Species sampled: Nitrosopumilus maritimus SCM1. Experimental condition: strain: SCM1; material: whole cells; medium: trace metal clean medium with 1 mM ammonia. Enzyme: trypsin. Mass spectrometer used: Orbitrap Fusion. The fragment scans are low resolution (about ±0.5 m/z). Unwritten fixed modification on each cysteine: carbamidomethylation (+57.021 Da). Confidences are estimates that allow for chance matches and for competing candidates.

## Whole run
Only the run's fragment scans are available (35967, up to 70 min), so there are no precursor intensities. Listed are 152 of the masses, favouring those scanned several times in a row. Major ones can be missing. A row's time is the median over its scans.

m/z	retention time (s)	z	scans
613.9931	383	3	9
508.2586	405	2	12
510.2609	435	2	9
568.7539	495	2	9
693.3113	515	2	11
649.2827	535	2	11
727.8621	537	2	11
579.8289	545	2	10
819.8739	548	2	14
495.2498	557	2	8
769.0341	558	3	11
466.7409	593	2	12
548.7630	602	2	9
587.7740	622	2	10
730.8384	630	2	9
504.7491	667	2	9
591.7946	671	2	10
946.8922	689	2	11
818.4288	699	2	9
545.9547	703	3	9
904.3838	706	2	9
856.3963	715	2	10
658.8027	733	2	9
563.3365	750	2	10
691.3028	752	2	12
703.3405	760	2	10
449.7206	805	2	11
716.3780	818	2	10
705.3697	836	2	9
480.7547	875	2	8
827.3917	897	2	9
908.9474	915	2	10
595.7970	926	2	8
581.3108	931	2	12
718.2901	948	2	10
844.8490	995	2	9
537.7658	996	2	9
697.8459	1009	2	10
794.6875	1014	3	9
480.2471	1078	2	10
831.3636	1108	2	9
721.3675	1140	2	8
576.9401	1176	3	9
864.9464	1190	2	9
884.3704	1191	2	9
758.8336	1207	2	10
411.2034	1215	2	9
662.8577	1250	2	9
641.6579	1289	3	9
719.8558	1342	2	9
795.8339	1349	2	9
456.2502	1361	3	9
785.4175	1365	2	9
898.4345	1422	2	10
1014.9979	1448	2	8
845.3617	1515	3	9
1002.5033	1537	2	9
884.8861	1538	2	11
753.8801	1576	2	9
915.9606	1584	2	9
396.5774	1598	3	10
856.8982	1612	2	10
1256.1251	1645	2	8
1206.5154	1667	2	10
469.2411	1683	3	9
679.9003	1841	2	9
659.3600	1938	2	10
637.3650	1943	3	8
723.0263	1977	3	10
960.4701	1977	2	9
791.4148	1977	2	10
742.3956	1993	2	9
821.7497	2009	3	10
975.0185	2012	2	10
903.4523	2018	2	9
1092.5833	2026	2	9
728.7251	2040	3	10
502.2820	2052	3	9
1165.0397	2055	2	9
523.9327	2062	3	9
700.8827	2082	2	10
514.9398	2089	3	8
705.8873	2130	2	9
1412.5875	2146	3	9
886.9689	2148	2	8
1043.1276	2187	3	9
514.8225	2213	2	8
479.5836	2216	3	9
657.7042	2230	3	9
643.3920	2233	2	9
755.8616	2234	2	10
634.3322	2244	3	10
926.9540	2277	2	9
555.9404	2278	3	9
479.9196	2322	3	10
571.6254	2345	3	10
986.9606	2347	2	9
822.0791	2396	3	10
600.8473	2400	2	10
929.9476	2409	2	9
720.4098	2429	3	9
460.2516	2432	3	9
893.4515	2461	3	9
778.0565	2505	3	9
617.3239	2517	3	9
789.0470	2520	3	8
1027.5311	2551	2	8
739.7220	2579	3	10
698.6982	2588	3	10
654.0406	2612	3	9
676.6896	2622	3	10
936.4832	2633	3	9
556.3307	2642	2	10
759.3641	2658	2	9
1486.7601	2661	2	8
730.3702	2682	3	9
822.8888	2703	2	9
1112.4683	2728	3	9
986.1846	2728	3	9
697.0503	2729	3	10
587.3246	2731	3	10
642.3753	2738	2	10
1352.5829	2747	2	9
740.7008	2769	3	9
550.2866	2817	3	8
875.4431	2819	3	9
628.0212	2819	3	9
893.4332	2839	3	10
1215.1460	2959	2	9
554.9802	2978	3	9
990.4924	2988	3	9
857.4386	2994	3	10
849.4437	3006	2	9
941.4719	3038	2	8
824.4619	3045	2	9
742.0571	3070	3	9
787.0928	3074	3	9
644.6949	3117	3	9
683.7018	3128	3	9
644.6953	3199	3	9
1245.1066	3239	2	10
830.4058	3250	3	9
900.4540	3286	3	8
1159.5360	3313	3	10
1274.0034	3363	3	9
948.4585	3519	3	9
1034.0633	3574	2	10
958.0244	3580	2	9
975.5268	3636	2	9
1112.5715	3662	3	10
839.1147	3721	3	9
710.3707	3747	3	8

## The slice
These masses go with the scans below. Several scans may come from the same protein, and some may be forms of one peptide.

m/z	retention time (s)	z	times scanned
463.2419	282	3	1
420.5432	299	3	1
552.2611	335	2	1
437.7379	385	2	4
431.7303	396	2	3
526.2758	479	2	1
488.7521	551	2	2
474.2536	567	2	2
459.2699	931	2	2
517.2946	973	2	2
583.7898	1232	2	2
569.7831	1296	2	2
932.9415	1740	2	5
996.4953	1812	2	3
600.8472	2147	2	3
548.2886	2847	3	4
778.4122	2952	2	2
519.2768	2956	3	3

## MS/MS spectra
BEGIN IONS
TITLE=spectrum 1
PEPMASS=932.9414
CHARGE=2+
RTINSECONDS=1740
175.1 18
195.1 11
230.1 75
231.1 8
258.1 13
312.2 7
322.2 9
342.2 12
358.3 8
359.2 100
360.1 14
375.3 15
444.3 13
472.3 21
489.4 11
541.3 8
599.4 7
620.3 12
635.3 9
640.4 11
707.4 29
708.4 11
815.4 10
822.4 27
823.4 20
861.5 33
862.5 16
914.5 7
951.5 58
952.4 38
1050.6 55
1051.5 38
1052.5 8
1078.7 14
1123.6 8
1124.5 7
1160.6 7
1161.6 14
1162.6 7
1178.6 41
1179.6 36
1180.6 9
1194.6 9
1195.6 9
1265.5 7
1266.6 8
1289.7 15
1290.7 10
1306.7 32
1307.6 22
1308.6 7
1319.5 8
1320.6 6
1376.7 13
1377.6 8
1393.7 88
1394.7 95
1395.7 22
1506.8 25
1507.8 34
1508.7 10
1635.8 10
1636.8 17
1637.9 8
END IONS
Ion assignments:
| m/z | ion |
|---|---|
| 175.1 | y1 |
| 375.3 | y3 |
| 489.4 | y4 |
| 620.3 | y5 |
| 707.4 | y6 |
| 822.4 | y7 |
| 951.5 | y8 |
| 1050.6 | y9 |
| 1178.6 | y10 |
| 1306.7 | y11 |
| 1393.7 | y12 |
| 1506.8 | y13 |
| 1635.8 | y14 |
| 230.1 | b2 |
| 359.2 | b3 |
| 472.3 | b4 |
| 815.4 | b7 |
| 914.5 | b8 |
| 1376.7 | b12 |
| 358.3 | y3-NH3 |
| 1160.6 | y10-H2O |
| 1161.6 | y10-NH3 |
| 1289.7 | y11-NH3 |
| 342.2 | b3-NH3 |
| 541.3 | b5-H2O |
| 444.3 | a4 |
| 360.1 | b3 M+1 |
| 708.4 | y6 M+1 |
| 952.4 | y8 M+1 |
| 1051.5 | y9 M+1 |
| 1162.6 | y10-NH3 M+1 |
| 1179.6 | y10 M+1 |
| 1290.7 | y11-NH3 M+1 |
| 1307.6 | y11 M+1 |
| 1377.6 | b12 M+1 |
| 1394.7 | y12 M+1 |
Peptide call: TQEISQQVEDSMNSIR
Probability: 99%
Protein: Chemotaxis protein (Nmar_0445, A9A5E2)

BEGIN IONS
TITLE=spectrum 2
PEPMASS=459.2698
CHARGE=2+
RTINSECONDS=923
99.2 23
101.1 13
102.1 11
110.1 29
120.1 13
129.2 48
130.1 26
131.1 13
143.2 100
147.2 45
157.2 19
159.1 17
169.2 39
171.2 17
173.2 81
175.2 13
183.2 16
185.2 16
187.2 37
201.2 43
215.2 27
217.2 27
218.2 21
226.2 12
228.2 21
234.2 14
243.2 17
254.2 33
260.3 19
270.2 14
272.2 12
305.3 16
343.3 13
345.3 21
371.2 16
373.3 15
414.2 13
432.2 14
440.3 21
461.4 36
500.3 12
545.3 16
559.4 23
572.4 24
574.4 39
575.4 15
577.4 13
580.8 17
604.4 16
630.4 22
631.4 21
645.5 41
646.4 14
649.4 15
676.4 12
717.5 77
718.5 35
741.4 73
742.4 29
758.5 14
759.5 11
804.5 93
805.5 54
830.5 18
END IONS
Ion assignments:
| m/z | ion |
|---|---|
| 147.2 | y1 |
| 373.3 | y3 |
| 559.4 | y5 |
| 630.4 | y6 |
| 717.5 | y7 |
| 804.5 | y8 |
| 201.2 | b2 |
| 545.3 | b6 |
| 129.2 | y1-H2O |
| 243.2 | y2-NH3 |
| 183.2 | b2-H2O |
| 270.2 | b3-H2O |
| 173.2 | a2 |
| 260.3 | y2 or a3 |
| 718.5 | y7 M+1 |
| 805.5 | y8 M+1 |
Peptide call: ISSAADIIK
Probability: 99%
Protein: Chemotaxis protein (Nmar_0445, A9A5E2)

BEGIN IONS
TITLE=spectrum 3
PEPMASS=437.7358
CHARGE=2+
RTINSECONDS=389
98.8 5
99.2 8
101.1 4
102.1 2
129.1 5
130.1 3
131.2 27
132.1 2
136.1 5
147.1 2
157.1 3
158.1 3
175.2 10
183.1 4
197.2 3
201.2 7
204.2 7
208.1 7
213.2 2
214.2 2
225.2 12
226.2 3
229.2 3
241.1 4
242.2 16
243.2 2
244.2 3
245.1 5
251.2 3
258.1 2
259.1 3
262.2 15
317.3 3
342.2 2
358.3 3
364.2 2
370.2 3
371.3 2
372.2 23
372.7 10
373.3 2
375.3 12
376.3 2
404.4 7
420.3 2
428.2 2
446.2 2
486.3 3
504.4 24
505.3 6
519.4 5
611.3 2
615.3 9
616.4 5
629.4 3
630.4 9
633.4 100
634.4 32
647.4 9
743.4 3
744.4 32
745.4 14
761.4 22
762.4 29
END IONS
Ion assignments:
| m/z | ion |
|---|---|
| 175.2 | y1 |
| 262.2 | y2 |
| 375.3 | y3 |
| 504.4 | y4 |
| 633.4 | y5 |
| 761.4 | y6 |
| 242.2 | b2 |
| 371.3 | b3 |
| 157.1 | y1-H2O |
| 158.1 | y1-NH3 |
| 245.1 | y2-NH3 |
| 358.3 | y3-NH3 |
| 486.3 | y4-H2O |
| 615.3 | y5-H2O |
| 743.4 | y6-H2O |
| 744.4 | y6-NH3 |
| 372.2 | y6-H2O++ |
| 225.2 | b2-NH3 |
| 376.3 | y3 M+1 |
| 505.3 | y4 M+1 |
| 634.4 | y5 M+1 |
| 745.4 | y6-NH3 M+1 |
Peptide call: LQEEISR
Probability: 99%
Protein: Chemotaxis protein (Nmar_0445, A9A5E2)

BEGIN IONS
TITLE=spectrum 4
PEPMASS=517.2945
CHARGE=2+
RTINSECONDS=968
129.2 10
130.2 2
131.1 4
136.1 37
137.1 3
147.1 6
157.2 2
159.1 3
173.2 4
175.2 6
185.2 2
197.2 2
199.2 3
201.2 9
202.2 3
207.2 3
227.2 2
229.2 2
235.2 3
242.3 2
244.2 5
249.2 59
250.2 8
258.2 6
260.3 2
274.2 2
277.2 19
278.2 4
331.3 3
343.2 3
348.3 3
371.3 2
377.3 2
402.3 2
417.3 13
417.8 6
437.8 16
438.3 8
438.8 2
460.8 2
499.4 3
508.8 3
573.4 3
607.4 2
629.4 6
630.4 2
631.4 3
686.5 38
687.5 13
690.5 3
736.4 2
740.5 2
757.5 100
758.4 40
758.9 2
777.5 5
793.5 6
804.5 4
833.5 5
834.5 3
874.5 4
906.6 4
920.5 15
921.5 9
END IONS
Ion assignments:
| m/z | ion |
|---|---|
| 175.2 | y1 |
| 274.2 | y2 |
| 402.3 | y3 |
| 629.4 | y5 |
| 686.5 | y6 |
| 757.5 | y7 |
| 920.5 | y8 |
| 460.8 | y8++ |
| 277.2 | b2 |
| 348.3 | b3 |
| 157.2 | y1-H2O |
| 499.4 | y4-NH3 |
| 740.5 | y7-NH3 |
| 249.2 | a2 |
| 377.3 | a4 |
| 136.1 | Y immonium |
| 630.4 | y5 M+1 |
| 687.5 | y6 M+1 |
| 758.4 | y7 M+1 |
| 921.5 | y8 M+1 |
Peptide call: LYAGLNQVR
Probability: 99%
Protein: Chemotaxis protein (Nmar_0445, A9A5E2)

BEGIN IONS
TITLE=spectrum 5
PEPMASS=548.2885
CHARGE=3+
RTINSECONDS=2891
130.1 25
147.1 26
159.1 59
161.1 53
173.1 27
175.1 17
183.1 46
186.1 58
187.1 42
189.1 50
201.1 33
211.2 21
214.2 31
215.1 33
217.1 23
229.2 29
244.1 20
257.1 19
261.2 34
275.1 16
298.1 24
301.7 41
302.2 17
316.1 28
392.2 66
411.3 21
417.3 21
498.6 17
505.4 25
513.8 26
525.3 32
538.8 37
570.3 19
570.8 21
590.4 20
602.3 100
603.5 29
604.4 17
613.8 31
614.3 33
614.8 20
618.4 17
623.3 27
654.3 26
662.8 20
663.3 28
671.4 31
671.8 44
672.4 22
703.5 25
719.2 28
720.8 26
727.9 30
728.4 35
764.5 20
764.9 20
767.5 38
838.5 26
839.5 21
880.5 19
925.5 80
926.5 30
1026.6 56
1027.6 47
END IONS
Ion assignments:
| m/z | ion |
|---|---|
| 147.1 | y1 |
| 275.1 | y2 |
| 525.3 | y4 |
| 654.3 | y5 |
| 767.5 | y6 |
| 838.5 | y7 |
| 925.5 | y8 |
| 1026.6 | y9 |
| 513.8 | y9++ |
| 570.8 | y10++ |
| 614.3 | y11++ |
| 671.8 | y12++ |
| 728.4 | y13++ |
| 189.1 | b2 |
| 302.2 | b3 |
| 417.3 | b4 |
| 130.1 | y1-NH3 |
| 161.1 | a2 |
| 926.5 | y8 M+1 |
Peptide call: GMIDSLTSALEHIQK
Probability: 99%
Protein: Chemotaxis protein (Nmar_0445, A9A5E2)

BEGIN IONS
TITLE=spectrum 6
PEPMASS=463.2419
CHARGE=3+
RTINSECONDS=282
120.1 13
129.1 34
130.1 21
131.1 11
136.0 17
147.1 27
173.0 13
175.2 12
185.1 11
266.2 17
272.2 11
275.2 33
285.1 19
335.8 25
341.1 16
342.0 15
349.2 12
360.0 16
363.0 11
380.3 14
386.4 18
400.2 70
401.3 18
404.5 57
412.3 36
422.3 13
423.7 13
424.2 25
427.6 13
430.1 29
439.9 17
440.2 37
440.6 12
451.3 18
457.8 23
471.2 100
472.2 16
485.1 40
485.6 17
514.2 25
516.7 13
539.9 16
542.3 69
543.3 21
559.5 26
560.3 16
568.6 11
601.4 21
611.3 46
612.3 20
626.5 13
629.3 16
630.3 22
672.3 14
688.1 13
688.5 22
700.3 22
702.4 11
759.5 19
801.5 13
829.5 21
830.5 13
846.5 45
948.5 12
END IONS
Ion assignments:
| m/z | ion |
|---|---|
| 147.1 | y1 |
| 275.2 | y2 |
| 412.3 | y3 |
| 559.5 | y4 |
| 688.5 | y5 |
| 759.5 | y6 |
| 380.3 | y6++ |
| 846.5 | y7 |
| 423.7 | y7++ |
| 285.1 | b2 |
| 400.2 | b3 |
| 471.2 | b4 |
| 542.3 | b5 |
| 629.3 | b6 |
| 700.3 | b7 |
| 829.5 | b8 |
| 129.1 | a1 or y1-H2O |
| 120.1 | F immonium |
| 401.3 | b3 M+1 |
| 472.2 | b4 M+1 |
| 543.3 | b5 M+1 |
| 830.5 | b8 M+1 |
Peptide call: RQDAASAEFHKK
Probability: 99%
Protein: Chemotaxis protein (Nmar_0445, A9A5E2)

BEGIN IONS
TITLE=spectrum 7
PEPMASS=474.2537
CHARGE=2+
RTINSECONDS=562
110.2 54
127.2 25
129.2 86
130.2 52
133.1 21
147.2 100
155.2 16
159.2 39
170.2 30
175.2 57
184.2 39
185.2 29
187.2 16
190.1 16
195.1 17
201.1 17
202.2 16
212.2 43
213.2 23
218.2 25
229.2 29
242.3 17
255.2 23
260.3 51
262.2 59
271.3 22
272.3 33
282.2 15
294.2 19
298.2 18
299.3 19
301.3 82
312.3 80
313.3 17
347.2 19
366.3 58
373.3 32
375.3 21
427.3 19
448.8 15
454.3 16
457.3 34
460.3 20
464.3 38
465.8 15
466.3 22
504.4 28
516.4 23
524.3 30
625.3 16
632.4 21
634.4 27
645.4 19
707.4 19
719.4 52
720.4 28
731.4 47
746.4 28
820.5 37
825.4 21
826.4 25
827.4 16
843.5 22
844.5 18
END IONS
Ion assignments:
| m/z | ion |
|---|---|
| 147.2 | y1 |
| 260.3 | y2 |
| 373.3 | y3 |
| 504.4 | y4 |
| 632.4 | y5 |
| 719.4 | y6 |
| 229.2 | b2 |
| 129.2 | y1-H2O |
| 242.3 | y2-H2O |
| 212.2 | b2-NH3 |
| 298.2 | b3-H2O |
| 299.3 | b3-NH3 |
| 427.3 | b4-NH3 |
| 201.1 | a2 |
| 720.4 | y6 M+1 |
Peptide call: NNSQMIIK
Probability: 99%
Protein: Chemotaxis protein (Nmar_0445, A9A5E2)

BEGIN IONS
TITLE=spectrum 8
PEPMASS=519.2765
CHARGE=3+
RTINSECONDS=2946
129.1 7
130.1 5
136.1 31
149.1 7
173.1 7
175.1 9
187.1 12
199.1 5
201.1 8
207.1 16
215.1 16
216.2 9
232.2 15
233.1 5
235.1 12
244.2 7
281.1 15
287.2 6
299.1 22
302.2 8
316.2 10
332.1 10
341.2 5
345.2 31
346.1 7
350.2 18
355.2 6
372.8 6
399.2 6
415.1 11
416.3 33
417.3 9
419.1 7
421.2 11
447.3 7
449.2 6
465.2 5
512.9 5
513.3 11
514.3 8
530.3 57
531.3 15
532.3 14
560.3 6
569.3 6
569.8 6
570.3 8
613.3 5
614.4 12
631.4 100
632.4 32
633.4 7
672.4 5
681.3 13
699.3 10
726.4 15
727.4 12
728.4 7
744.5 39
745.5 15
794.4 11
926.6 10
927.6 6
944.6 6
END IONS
Ion assignments:
| m/z | ion |
|---|---|
| 175.1 | y1 |
| 232.2 | y2 |
| 345.2 | y3 |
| 173.1 | y3++ |
| 416.3 | y4 |
| 530.3 | y5 |
| 631.4 | y6 |
| 316.2 | y6++ |
| 744.5 | y7 |
| 372.8 | y7++ |
| 944.6 | y9 |
| 235.1 | b2 |
| 350.2 | b3 |
| 449.2 | b4 |
| 699.3 | b6 |
| 215.1 | y2-NH3 |
| 399.2 | y4-NH3 |
| 613.3 | y6-H2O |
| 614.4 | y6-NH3 |
| 726.4 | y7-H2O |
| 926.6 | y9-H2O |
| 332.1 | b3-H2O |
| 681.3 | b6-H2O |
| 794.4 | b7-H2O |
| 207.1 | a2 |
| 421.2 | a4 |
| 136.1 | Y immonium |
| 417.3 | y4 M+1 |
| 531.3 | y5 M+1 |
| 632.4 | y6 M+1 |
| 745.5 | y7 M+1 |
Peptide call: FSDVYSILTNAIGR
Probability: 99%
Protein: Chemotaxis protein (Nmar_0445, A9A5E2)

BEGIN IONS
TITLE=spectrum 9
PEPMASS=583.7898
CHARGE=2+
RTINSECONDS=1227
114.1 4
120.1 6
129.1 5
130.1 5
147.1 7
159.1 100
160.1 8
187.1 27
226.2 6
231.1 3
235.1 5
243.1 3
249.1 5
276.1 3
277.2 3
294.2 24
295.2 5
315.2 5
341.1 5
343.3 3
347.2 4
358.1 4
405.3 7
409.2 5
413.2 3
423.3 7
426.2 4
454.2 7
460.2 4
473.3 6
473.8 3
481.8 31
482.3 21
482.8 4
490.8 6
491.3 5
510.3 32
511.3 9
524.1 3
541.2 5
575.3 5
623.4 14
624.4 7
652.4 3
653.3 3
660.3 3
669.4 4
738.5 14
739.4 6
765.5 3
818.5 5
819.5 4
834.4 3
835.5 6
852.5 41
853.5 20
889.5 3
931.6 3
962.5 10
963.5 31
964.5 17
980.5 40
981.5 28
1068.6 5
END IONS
Ion assignments:
| m/z | ion |
|---|---|
| 147.1 | y1 |
| 294.2 | y2 |
| 423.3 | y3 |
| 510.3 | y4 |
| 623.4 | y5 |
| 738.5 | y6 |
| 852.5 | y7 |
| 980.5 | y8 |
| 490.8 | y8++ |
| 187.1 | b2 |
| 315.2 | b3 |
| 129.1 | y1-H2O |
| 276.1 | y2-H2O |
| 405.3 | y3-H2O |
| 834.4 | y7-H2O |
| 835.5 | y7-NH3 |
| 962.5 | y8-H2O |
| 963.5 | y8-NH3 |
| 481.8 | y8-H2O++ |
| 159.1 | a2 |
| 120.1 | F immonium |
| 511.3 | y4 M+1 |
| 624.4 | y5 M+1 |
| 739.4 | y6 M+1 |
| 853.5 | y7 M+1 |
| 964.5 | y8-NH3 M+1 |
| 981.5 | y8 M+1 |
Peptide call: SVQNDLSEFK
Probability: 99%
Protein: Chemotaxis protein (Nmar_0445, A9A5E2)

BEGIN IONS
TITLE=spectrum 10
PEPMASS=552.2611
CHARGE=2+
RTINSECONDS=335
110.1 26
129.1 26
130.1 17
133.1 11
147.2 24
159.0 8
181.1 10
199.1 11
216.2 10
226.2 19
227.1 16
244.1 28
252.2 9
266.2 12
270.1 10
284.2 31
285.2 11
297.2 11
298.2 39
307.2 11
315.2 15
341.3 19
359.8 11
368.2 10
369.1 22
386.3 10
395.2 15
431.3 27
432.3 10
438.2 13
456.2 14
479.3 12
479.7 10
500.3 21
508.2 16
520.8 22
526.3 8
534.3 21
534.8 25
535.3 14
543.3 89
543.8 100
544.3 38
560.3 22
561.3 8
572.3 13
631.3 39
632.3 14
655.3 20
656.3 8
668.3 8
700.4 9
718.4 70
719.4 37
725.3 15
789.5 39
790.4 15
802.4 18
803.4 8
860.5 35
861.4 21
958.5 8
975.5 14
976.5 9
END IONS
Ion assignments:
| m/z | ion |
|---|---|
| 147.2 | y1 |
| 284.2 | y2 |
| 431.3 | y3 |
| 560.3 | y4 |
| 631.3 | y5 |
| 718.4 | y6 |
| 359.8 | y6++ |
| 789.5 | y7 |
| 395.2 | y7++ |
| 860.5 | y8 |
| 975.5 | y9 |
| 244.1 | b2 |
| 315.2 | b3 |
| 386.3 | b4 |
| 129.1 | y1-H2O |
| 266.2 | y2-H2O |
| 958.5 | y9-NH3 |
| 226.2 | b2-H2O |
| 297.2 | b3-H2O |
| 298.2 | b3-NH3 |
| 368.2 | b4-H2O |
| 369.1 | b4-NH3 |
| 456.2 | b5-NH3 |
| 526.3 | b6-H2O |
| 655.3 | b7-H2O |
| 802.4 | b8-H2O |
| 216.2 | a2 |
| 543.3 | parent-H2O++ |
| 110.1 | H immonium |
| 432.3 | y3 M+1 |
| 561.3 | y4 M+1 |
| 632.3 | y5 M+1 |
| 719.4 | y6 M+1 |
| 790.4 | y7 M+1 |
| 861.4 | y8 M+1 |
| 976.5 | y9 M+1 |
Peptide call: QDAASAEFHK
Probability: 99%
Protein: Chemotaxis protein (Nmar_0445, A9A5E2)

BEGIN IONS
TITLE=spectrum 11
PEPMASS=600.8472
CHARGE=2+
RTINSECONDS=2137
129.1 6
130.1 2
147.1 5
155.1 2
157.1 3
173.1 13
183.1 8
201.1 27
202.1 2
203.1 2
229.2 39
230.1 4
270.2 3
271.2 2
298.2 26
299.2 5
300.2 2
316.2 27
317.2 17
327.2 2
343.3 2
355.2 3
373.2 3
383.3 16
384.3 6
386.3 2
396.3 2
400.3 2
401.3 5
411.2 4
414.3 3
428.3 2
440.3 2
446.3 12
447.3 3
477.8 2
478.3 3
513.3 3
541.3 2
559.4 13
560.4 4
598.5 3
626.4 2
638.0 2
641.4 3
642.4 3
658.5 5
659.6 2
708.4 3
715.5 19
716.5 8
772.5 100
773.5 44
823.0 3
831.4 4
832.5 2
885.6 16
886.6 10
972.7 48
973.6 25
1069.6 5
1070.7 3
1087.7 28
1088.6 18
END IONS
Ion assignments:
| m/z | ion |
|---|---|
| 147.1 | y1 |
| 317.2 | y3 |
| 446.3 | y4 |
| 559.4 | y5 |
| 658.5 | y6 |
| 715.5 | y7 |
| 772.5 | y8 |
| 885.6 | y9 |
| 972.7 | y10 |
| 1087.7 | y11 |
| 229.2 | b2 |
| 316.2 | b3 |
| 129.1 | y1-H2O |
| 428.3 | y4-H2O |
| 541.3 | y5-H2O |
| 641.4 | y6-NH3 |
| 1069.6 | y11-H2O |
| 298.2 | b3-H2O |
| 411.2 | b4-H2O |
| 201.1 | a2 |
| 401.3 | a4 |
| 447.3 | y4 M+1 |
| 560.4 | y5 M+1 |
| 659.6 | y6 M+1 |
| 716.5 | y7 M+1 |
| 773.5 | y8 M+1 |
| 886.6 | y9 M+1 |
| 973.6 | y10 M+1 |
| 1088.6 | y11 M+1 |
Peptide call: IDSLGGVIEGLK
Probability: 99%
Protein: Chemotaxis protein (Nmar_0445, A9A5E2)

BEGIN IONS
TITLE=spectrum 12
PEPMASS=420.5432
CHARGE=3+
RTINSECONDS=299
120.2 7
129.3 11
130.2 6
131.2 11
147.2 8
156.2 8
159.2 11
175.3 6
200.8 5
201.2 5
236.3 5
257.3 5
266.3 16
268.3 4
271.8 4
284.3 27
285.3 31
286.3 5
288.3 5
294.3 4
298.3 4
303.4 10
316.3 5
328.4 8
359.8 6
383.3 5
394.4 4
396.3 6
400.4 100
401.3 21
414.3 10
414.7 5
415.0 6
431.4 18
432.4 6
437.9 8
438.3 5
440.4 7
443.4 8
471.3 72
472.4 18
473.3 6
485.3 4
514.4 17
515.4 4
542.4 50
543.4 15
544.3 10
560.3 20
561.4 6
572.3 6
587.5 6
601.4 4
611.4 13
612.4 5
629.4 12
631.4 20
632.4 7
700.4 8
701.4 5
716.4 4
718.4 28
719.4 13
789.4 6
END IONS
Against scan 6, the neutral mass is about 128.10 Da lighter. Shared peaks include scan 6's b2, b3, b4, b5, b6, b7 and y1. Shifted by that mass, divided by the ion's charge: scan 6's y3 to 284.3 (y2 here), y4 to 431.4 (y3 here), y5 to 560.3 (y4 here), y6 to 631.4 (y5 here), y6++ to 316.3 (y5++ here).
Ion assignments:
| m/z | ion |
|---|---|
| 147.2 | y1 |
| 284.3 | y2 |
| 431.4 | y3 |
| 560.3 | y4 |
| 631.4 | y5 |
| 316.3 | y5++ |
| 718.4 | y6 |
| 359.8 | y6++ |
| 789.4 | y7 |
| 285.3 | b2 |
| 400.4 | b3 |
| 471.3 | b4 |
| 542.4 | b5 |
| 629.4 | b6 |
| 700.4 | b7 |
| 266.3 | y2-H2O |
| 414.3 | y3-NH3 |
| 611.4 | b6-H2O |
| 129.3 | a1 |
| 257.3 | a2 |
| 120.2 | F immonium |
| 401.3 | b3 M+1 |
| 432.4 | y3 M+1 |
| 472.4 | b4 M+1 |
| 561.4 | y4 M+1 |
| 632.4 | y5 M+1 |
| 719.4 | y6 M+1 |
Peptide call: RQDAASAEFHK
Probability: 99%
Protein: Chemotaxis protein (Nmar_0445, A9A5E2)

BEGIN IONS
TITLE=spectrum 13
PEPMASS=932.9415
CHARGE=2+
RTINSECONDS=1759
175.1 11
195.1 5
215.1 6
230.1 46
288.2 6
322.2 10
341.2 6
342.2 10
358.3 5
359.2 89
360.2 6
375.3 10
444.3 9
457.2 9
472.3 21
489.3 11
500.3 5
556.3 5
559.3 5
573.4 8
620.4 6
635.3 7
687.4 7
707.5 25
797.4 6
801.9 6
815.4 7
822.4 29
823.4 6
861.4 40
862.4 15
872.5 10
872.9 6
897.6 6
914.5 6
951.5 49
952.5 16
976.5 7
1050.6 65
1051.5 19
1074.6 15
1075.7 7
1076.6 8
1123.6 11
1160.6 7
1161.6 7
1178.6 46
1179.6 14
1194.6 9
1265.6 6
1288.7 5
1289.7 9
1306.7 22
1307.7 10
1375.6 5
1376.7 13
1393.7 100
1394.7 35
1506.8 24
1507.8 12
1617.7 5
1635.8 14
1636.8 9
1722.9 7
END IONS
Same precursor as scan 1 and at about the same time. Recurring here: scan 1's y7, y8, y9, y10, y11, y12, y13 and y14.
Ion assignments:
| m/z | ion |
|---|---|
| 175.1 | y1 |
| 288.2 | y2 |
| 375.3 | y3 |
| 489.3 | y4 |
| 620.4 | y5 |
| 707.5 | y6 |
| 822.4 | y7 |
| 951.5 | y8 |
| 1050.6 | y9 |
| 1178.6 | y10 |
| 1306.7 | y11 |
| 1393.7 | y12 |
| 1506.8 | y13 |
| 1635.8 | y14 |
| 230.1 | b2 |
| 359.2 | b3 |
| 472.3 | b4 |
| 559.3 | b5 |
| 687.4 | b6 |
| 815.4 | b7 |
| 914.5 | b8 |
| 1376.7 | b12 |
| 358.3 | y3-NH3 |
| 1160.6 | y10-H2O |
| 1161.6 | y10-NH3 |
| 1288.7 | y11-H2O |
| 1289.7 | y11-NH3 |
| 1375.6 | y12-H2O |
| 1617.7 | y14-H2O |
| 341.2 | b3-H2O |
| 342.2 | b3-NH3 |
| 797.4 | b7-H2O |
| 897.6 | b8-NH3 |
| 444.3 | a4 |
| 360.2 | b3 M+1 |
| 823.4 | y7 M+1 |
| 952.5 | y8 M+1 |
| 1051.5 | y9 M+1 |
| 1179.6 | y10 M+1 |
| 1307.7 | y11 M+1 |
| 1394.7 | y12 M+1 |
| 1507.8 | y13 M+1 |
| 1636.8 | y14 M+1 |
Peptide call: TQEISQQVEDSMNSIR
Probability: 99%
Protein: Chemotaxis protein (Nmar_0445, A9A5E2)

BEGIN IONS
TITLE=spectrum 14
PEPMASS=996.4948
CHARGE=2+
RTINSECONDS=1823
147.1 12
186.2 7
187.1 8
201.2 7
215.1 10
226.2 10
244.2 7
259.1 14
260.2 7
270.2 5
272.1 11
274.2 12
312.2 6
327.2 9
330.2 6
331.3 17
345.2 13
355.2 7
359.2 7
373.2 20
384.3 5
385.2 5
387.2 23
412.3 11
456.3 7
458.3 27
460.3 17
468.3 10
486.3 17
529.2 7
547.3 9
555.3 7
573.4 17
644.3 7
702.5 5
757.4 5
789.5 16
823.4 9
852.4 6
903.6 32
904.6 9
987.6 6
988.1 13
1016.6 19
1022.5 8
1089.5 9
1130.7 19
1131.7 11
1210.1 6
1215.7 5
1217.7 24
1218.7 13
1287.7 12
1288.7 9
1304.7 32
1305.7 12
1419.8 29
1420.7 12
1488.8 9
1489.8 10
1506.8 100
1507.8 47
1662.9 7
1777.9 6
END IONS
Ion assignments:
| m/z | ion |
|---|---|
| 147.1 | y1 |
| 260.2 | y2 |
| 331.3 | y3 |
| 460.3 | y4 |
| 702.5 | y6 |
| 789.5 | y7 |
| 903.6 | y8 |
| 1016.6 | y9 |
| 1130.7 | y10 |
| 1217.7 | y11 |
| 1304.7 | y12 |
| 1419.8 | y13 |
| 1506.8 | y14 |
| 1662.9 | y16 |
| 1777.9 | y17 |
| 215.1 | b2 |
| 330.2 | b3 |
| 387.2 | b4 |
| 486.3 | b5 |
| 1089.5 | b11 |
| 1287.7 | y12-NH3 |
| 1488.8 | y14-H2O |
| 1489.8 | y14-NH3 |
| 312.2 | b3-H2O |
| 468.3 | b5-H2O |
| 555.3 | b6-H2O |
| 757.4 | b8-H2O |
| 187.1 | a2 |
| 359.2 | a4 |
| 458.3 | a5 |
| 573.4 | y5 or b6 |
| 987.6 | parent-H2O++ |
| 904.6 | y8 M+1 |
| 1131.7 | y10 M+1 |
| 1218.7 | y11 M+1 |
| 1288.7 | y12-NH3 M+1 |
| 1305.7 | y12 M+1 |
| 1420.7 | y13 M+1 |
| 1507.8 | y14 M+1 |
Peptide call: ITDGVSDSSNLNSELEAIK
Probability: 99%
Protein: Chemotaxis protein (Nmar_0445, A9A5E2)

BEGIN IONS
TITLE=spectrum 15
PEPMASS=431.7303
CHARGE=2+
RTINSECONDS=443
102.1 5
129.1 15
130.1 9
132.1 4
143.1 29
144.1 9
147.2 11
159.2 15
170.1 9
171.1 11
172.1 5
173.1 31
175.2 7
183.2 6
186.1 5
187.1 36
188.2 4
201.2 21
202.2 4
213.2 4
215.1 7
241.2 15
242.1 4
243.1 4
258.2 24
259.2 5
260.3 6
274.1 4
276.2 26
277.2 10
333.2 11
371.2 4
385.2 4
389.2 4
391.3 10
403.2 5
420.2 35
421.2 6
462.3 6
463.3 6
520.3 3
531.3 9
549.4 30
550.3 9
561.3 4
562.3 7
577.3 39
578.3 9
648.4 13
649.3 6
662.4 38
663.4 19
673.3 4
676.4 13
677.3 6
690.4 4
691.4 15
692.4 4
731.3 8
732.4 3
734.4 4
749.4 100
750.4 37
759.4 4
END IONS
Ion assignments:
| m/z | ion |
|---|---|
| 147.2 | y1 |
| 276.2 | y2 |
| 333.2 | y3 |
| 420.2 | y4 |
| 549.4 | y5 |
| 662.4 | y6 |
| 749.4 | y7 |
| 201.2 | b2 |
| 129.1 | y1-H2O |
| 258.2 | y2-H2O |
| 403.2 | y4-NH3 |
| 531.3 | y5-H2O |
| 731.3 | y7-H2O |
| 183.2 | b2-H2O |
| 173.1 | a2 |
| 421.2 | y4 M+1 |
| 550.3 | y5 M+1 |
| 663.4 | y6 M+1 |
| 750.4 | y7 M+1 |
Peptide call: ISIESGEK
Probability: 99%
Protein: Chemotaxis protein (Nmar_0445, A9A5E2)

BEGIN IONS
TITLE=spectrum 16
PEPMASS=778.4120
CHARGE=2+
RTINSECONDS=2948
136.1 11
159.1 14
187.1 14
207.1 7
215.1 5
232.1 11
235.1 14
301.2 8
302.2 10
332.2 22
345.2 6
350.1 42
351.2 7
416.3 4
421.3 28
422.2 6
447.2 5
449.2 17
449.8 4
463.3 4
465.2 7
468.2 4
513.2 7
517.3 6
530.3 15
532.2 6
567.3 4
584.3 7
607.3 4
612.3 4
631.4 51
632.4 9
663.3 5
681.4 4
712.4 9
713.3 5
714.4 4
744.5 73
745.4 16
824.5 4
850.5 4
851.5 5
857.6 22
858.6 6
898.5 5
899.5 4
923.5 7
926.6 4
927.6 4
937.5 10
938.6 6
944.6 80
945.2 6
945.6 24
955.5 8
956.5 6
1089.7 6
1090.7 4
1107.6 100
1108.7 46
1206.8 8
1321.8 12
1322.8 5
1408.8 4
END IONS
Same neutral mass as scan 8, in a different charge state and at about the same time. Recurring here: that scan's b4, y2, y3, y4, y5, y6, y7 and y9.
Ion assignments:
| m/z | ion |
|---|---|
| 232.1 | y2 |
| 345.2 | y3 |
| 416.3 | y4 |
| 530.3 | y5 |
| 631.4 | y6 |
| 744.5 | y7 |
| 857.6 | y8 |
| 944.6 | y9 |
| 1107.6 | y10 |
| 1206.8 | y11 |
| 1321.8 | y12 |
| 1408.8 | y13 |
| 235.1 | b2 |
| 350.1 | b3 |
| 449.2 | b4 |
| 612.3 | b5 |
| 215.1 | y2-NH3 |
| 513.2 | y5-NH3 |
| 926.6 | y9-H2O |
| 1089.7 | y10-H2O |
| 332.2 | b3-H2O |
| 681.4 | b6-H2O |
| 207.1 | a2 |
| 421.3 | a4 |
| 584.3 | a5 |
| 136.1 | Y immonium |
| 351.2 | b3 M+1 |
| 632.4 | y6 M+1 |
| 745.4 | y7 M+1 |
| 858.6 | y8 M+1 |
| 1108.7 | y10 M+1 |
| 1322.8 | y12 M+1 |
Peptide call: FSDVYSILTNAIGR
Probability: 99%
Protein: Chemotaxis protein (Nmar_0445, A9A5E2)

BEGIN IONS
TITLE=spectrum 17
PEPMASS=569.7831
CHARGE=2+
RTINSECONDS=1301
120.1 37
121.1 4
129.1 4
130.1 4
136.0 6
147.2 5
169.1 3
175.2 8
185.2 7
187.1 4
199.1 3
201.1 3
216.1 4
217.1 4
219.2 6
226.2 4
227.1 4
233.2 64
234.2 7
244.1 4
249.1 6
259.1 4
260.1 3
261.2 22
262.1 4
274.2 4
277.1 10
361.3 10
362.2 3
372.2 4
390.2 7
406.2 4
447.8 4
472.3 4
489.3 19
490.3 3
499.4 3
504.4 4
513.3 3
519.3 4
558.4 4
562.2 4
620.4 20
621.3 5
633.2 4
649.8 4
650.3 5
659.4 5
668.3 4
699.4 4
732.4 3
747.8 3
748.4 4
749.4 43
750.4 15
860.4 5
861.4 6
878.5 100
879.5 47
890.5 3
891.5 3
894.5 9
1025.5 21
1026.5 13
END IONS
Ion assignments:
| m/z | ion |
|---|---|
| 175.2 | y1 |
| 274.2 | y2 |
| 361.3 | y3 |
| 489.3 | y4 |
| 620.4 | y5 |
| 749.4 | y6 |
| 878.5 | y7 |
| 1025.5 | y8 |
| 513.3 | y8++ |
| 261.2 | b2 |
| 390.2 | b3 |
| 519.3 | b4 |
| 650.3 | b5 |
| 472.3 | y4-NH3 |
| 732.4 | y6-NH3 |
| 860.4 | y7-H2O |
| 861.4 | y7-NH3 |
| 372.2 | b3-H2O |
| 233.2 | a2 |
| 120.1 | F immonium |
| 490.3 | y4 M+1 |
| 621.3 | y5 M+1 |
| 750.4 | y6 M+1 |
| 879.5 | y7 M+1 |
| 1026.5 | y8 M+1 |
Peptide call: LFEEMQSVR
Probability: 99%
Protein: Chemotaxis protein (Nmar_0445, A9A5E2)

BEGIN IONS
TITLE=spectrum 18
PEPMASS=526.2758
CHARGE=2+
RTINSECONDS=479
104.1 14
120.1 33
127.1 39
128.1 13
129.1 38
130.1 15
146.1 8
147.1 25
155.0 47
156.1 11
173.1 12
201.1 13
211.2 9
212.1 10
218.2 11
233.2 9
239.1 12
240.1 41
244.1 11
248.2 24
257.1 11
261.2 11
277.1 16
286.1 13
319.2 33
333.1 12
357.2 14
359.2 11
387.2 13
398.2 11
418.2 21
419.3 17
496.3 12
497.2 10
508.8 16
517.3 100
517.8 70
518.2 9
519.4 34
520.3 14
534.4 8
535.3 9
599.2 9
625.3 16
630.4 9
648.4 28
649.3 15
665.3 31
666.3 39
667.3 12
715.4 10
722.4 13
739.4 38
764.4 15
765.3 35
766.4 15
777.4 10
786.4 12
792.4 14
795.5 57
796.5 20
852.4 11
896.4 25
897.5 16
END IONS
Ion assignments:
| m/z | ion |
|---|---|
| 147.1 | y1 |
| 248.2 | y2 |
| 319.2 | y3 |
| 418.2 | y4 |
| 519.4 | y5 |
| 648.4 | y6 |
| 795.5 | y7 |
| 398.2 | y7++ |
| 257.1 | b2 |
| 129.1 | y1-H2O |
| 630.4 | y6-H2O |
| 777.4 | y7-H2O |
| 239.1 | b2-H2O |
| 240.1 | b2-NH3 |
| 387.2 | b3-NH3 |
| 715.4 | b6-H2O |
| 786.4 | b7-H2O |
| 517.3 | parent-H2O++ |
| 120.1 | F immonium |
| 520.3 | y5 M+1 |
| 649.3 | y6 M+1 |
| 796.5 | y7 M+1 |
Peptide call: QQFETVATK
Probability: 99%
Protein: Chemotaxis protein (Nmar_0445, A9A5E2)

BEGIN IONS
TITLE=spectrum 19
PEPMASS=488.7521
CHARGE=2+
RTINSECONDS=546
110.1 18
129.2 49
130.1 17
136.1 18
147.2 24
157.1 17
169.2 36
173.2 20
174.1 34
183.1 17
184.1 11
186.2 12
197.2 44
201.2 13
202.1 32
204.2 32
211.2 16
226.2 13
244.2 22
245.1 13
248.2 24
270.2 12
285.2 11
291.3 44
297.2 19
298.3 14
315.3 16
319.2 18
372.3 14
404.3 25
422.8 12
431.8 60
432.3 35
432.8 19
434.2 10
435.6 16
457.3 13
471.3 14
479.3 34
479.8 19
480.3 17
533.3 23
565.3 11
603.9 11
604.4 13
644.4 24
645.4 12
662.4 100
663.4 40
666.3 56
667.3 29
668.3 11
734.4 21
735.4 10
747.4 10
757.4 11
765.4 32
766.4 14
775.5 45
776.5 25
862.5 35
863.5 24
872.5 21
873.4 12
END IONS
Ion assignments:
| m/z | ion |
|---|---|
| 147.2 | y1 |
| 204.2 | y2 |
| 291.3 | y3 |
| 404.3 | y4 |
| 533.3 | y5 |
| 662.4 | y6 |
| 775.5 | y7 |
| 862.5 | y8 |
| 431.8 | y8++ |
| 202.1 | b2 |
| 315.3 | b3 |
| 129.2 | y1-H2O |
| 186.2 | y2-H2O |
| 644.4 | y6-H2O |
| 297.2 | b3-H2O |
| 174.1 | a2 |
| 479.3 | parent-H2O++ |
| 663.4 | y6 M+1 |
| 776.5 | y7 M+1 |
| 863.5 | y8 M+1 |
Peptide call: NSIEEISGK
Probability: 99%
Protein: Chemotaxis protein (Nmar_0445, A9A5E2)

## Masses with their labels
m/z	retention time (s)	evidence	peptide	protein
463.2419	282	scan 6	RQDAASAEFHKK	Chemotaxis protein (A9A5E2)
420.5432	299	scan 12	RQDAASAEFHK	Chemotaxis protein (A9A5E2)
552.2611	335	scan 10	QDAASAEFHK	Chemotaxis protein (A9A5E2)
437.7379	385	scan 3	LQEEISR	Chemotaxis protein (A9A5E2)
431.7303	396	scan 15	ISIESGEK	Chemotaxis protein (A9A5E2)
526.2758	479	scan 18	QQFETVATK	Chemotaxis protein (A9A5E2)
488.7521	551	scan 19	NSIEEISGK	Chemotaxis protein (A9A5E2)
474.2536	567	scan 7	NNSQMIIK	Chemotaxis protein (A9A5E2)
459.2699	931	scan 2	ISSAADIIK	Chemotaxis protein (A9A5E2)
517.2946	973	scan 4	LYAGLNQVR	Chemotaxis protein (A9A5E2)
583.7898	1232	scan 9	SVQNDLSEFK	Chemotaxis protein (A9A5E2)
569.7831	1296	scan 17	LFEEMQSVR	Chemotaxis protein (A9A5E2)
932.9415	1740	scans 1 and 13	TQEISQQVEDSMNSIR	Chemotaxis protein (A9A5E2)
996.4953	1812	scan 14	ITDGVSDSSNLNSELEAIK	Chemotaxis protein (A9A5E2)
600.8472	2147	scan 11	IDSLGGVIEGLK	Chemotaxis protein (A9A5E2)
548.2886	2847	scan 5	GMIDSLTSALEHIQK	Chemotaxis protein (A9A5E2)
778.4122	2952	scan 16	FSDVYSILTNAIGR	Chemotaxis protein (A9A5E2)
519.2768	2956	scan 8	FSDVYSILTNAIGR	Chemotaxis protein (A9A5E2)

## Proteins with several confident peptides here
- Scans 1, 2, 3, 4, 5, 6, 7, 8, 9, 10, 11, 12, 13, 14, 15, 16, 17, 18 and 19: 17 peptides of Chemotaxis protein (Nmar_0445, A9A5E2). These scans cover residues 68-82, 97-105, 121-127, 137-160, 194-202, 223-241, 254-274, 319-328, 342-362, 366-374, 432-439 and 465-478 of its 509 residues.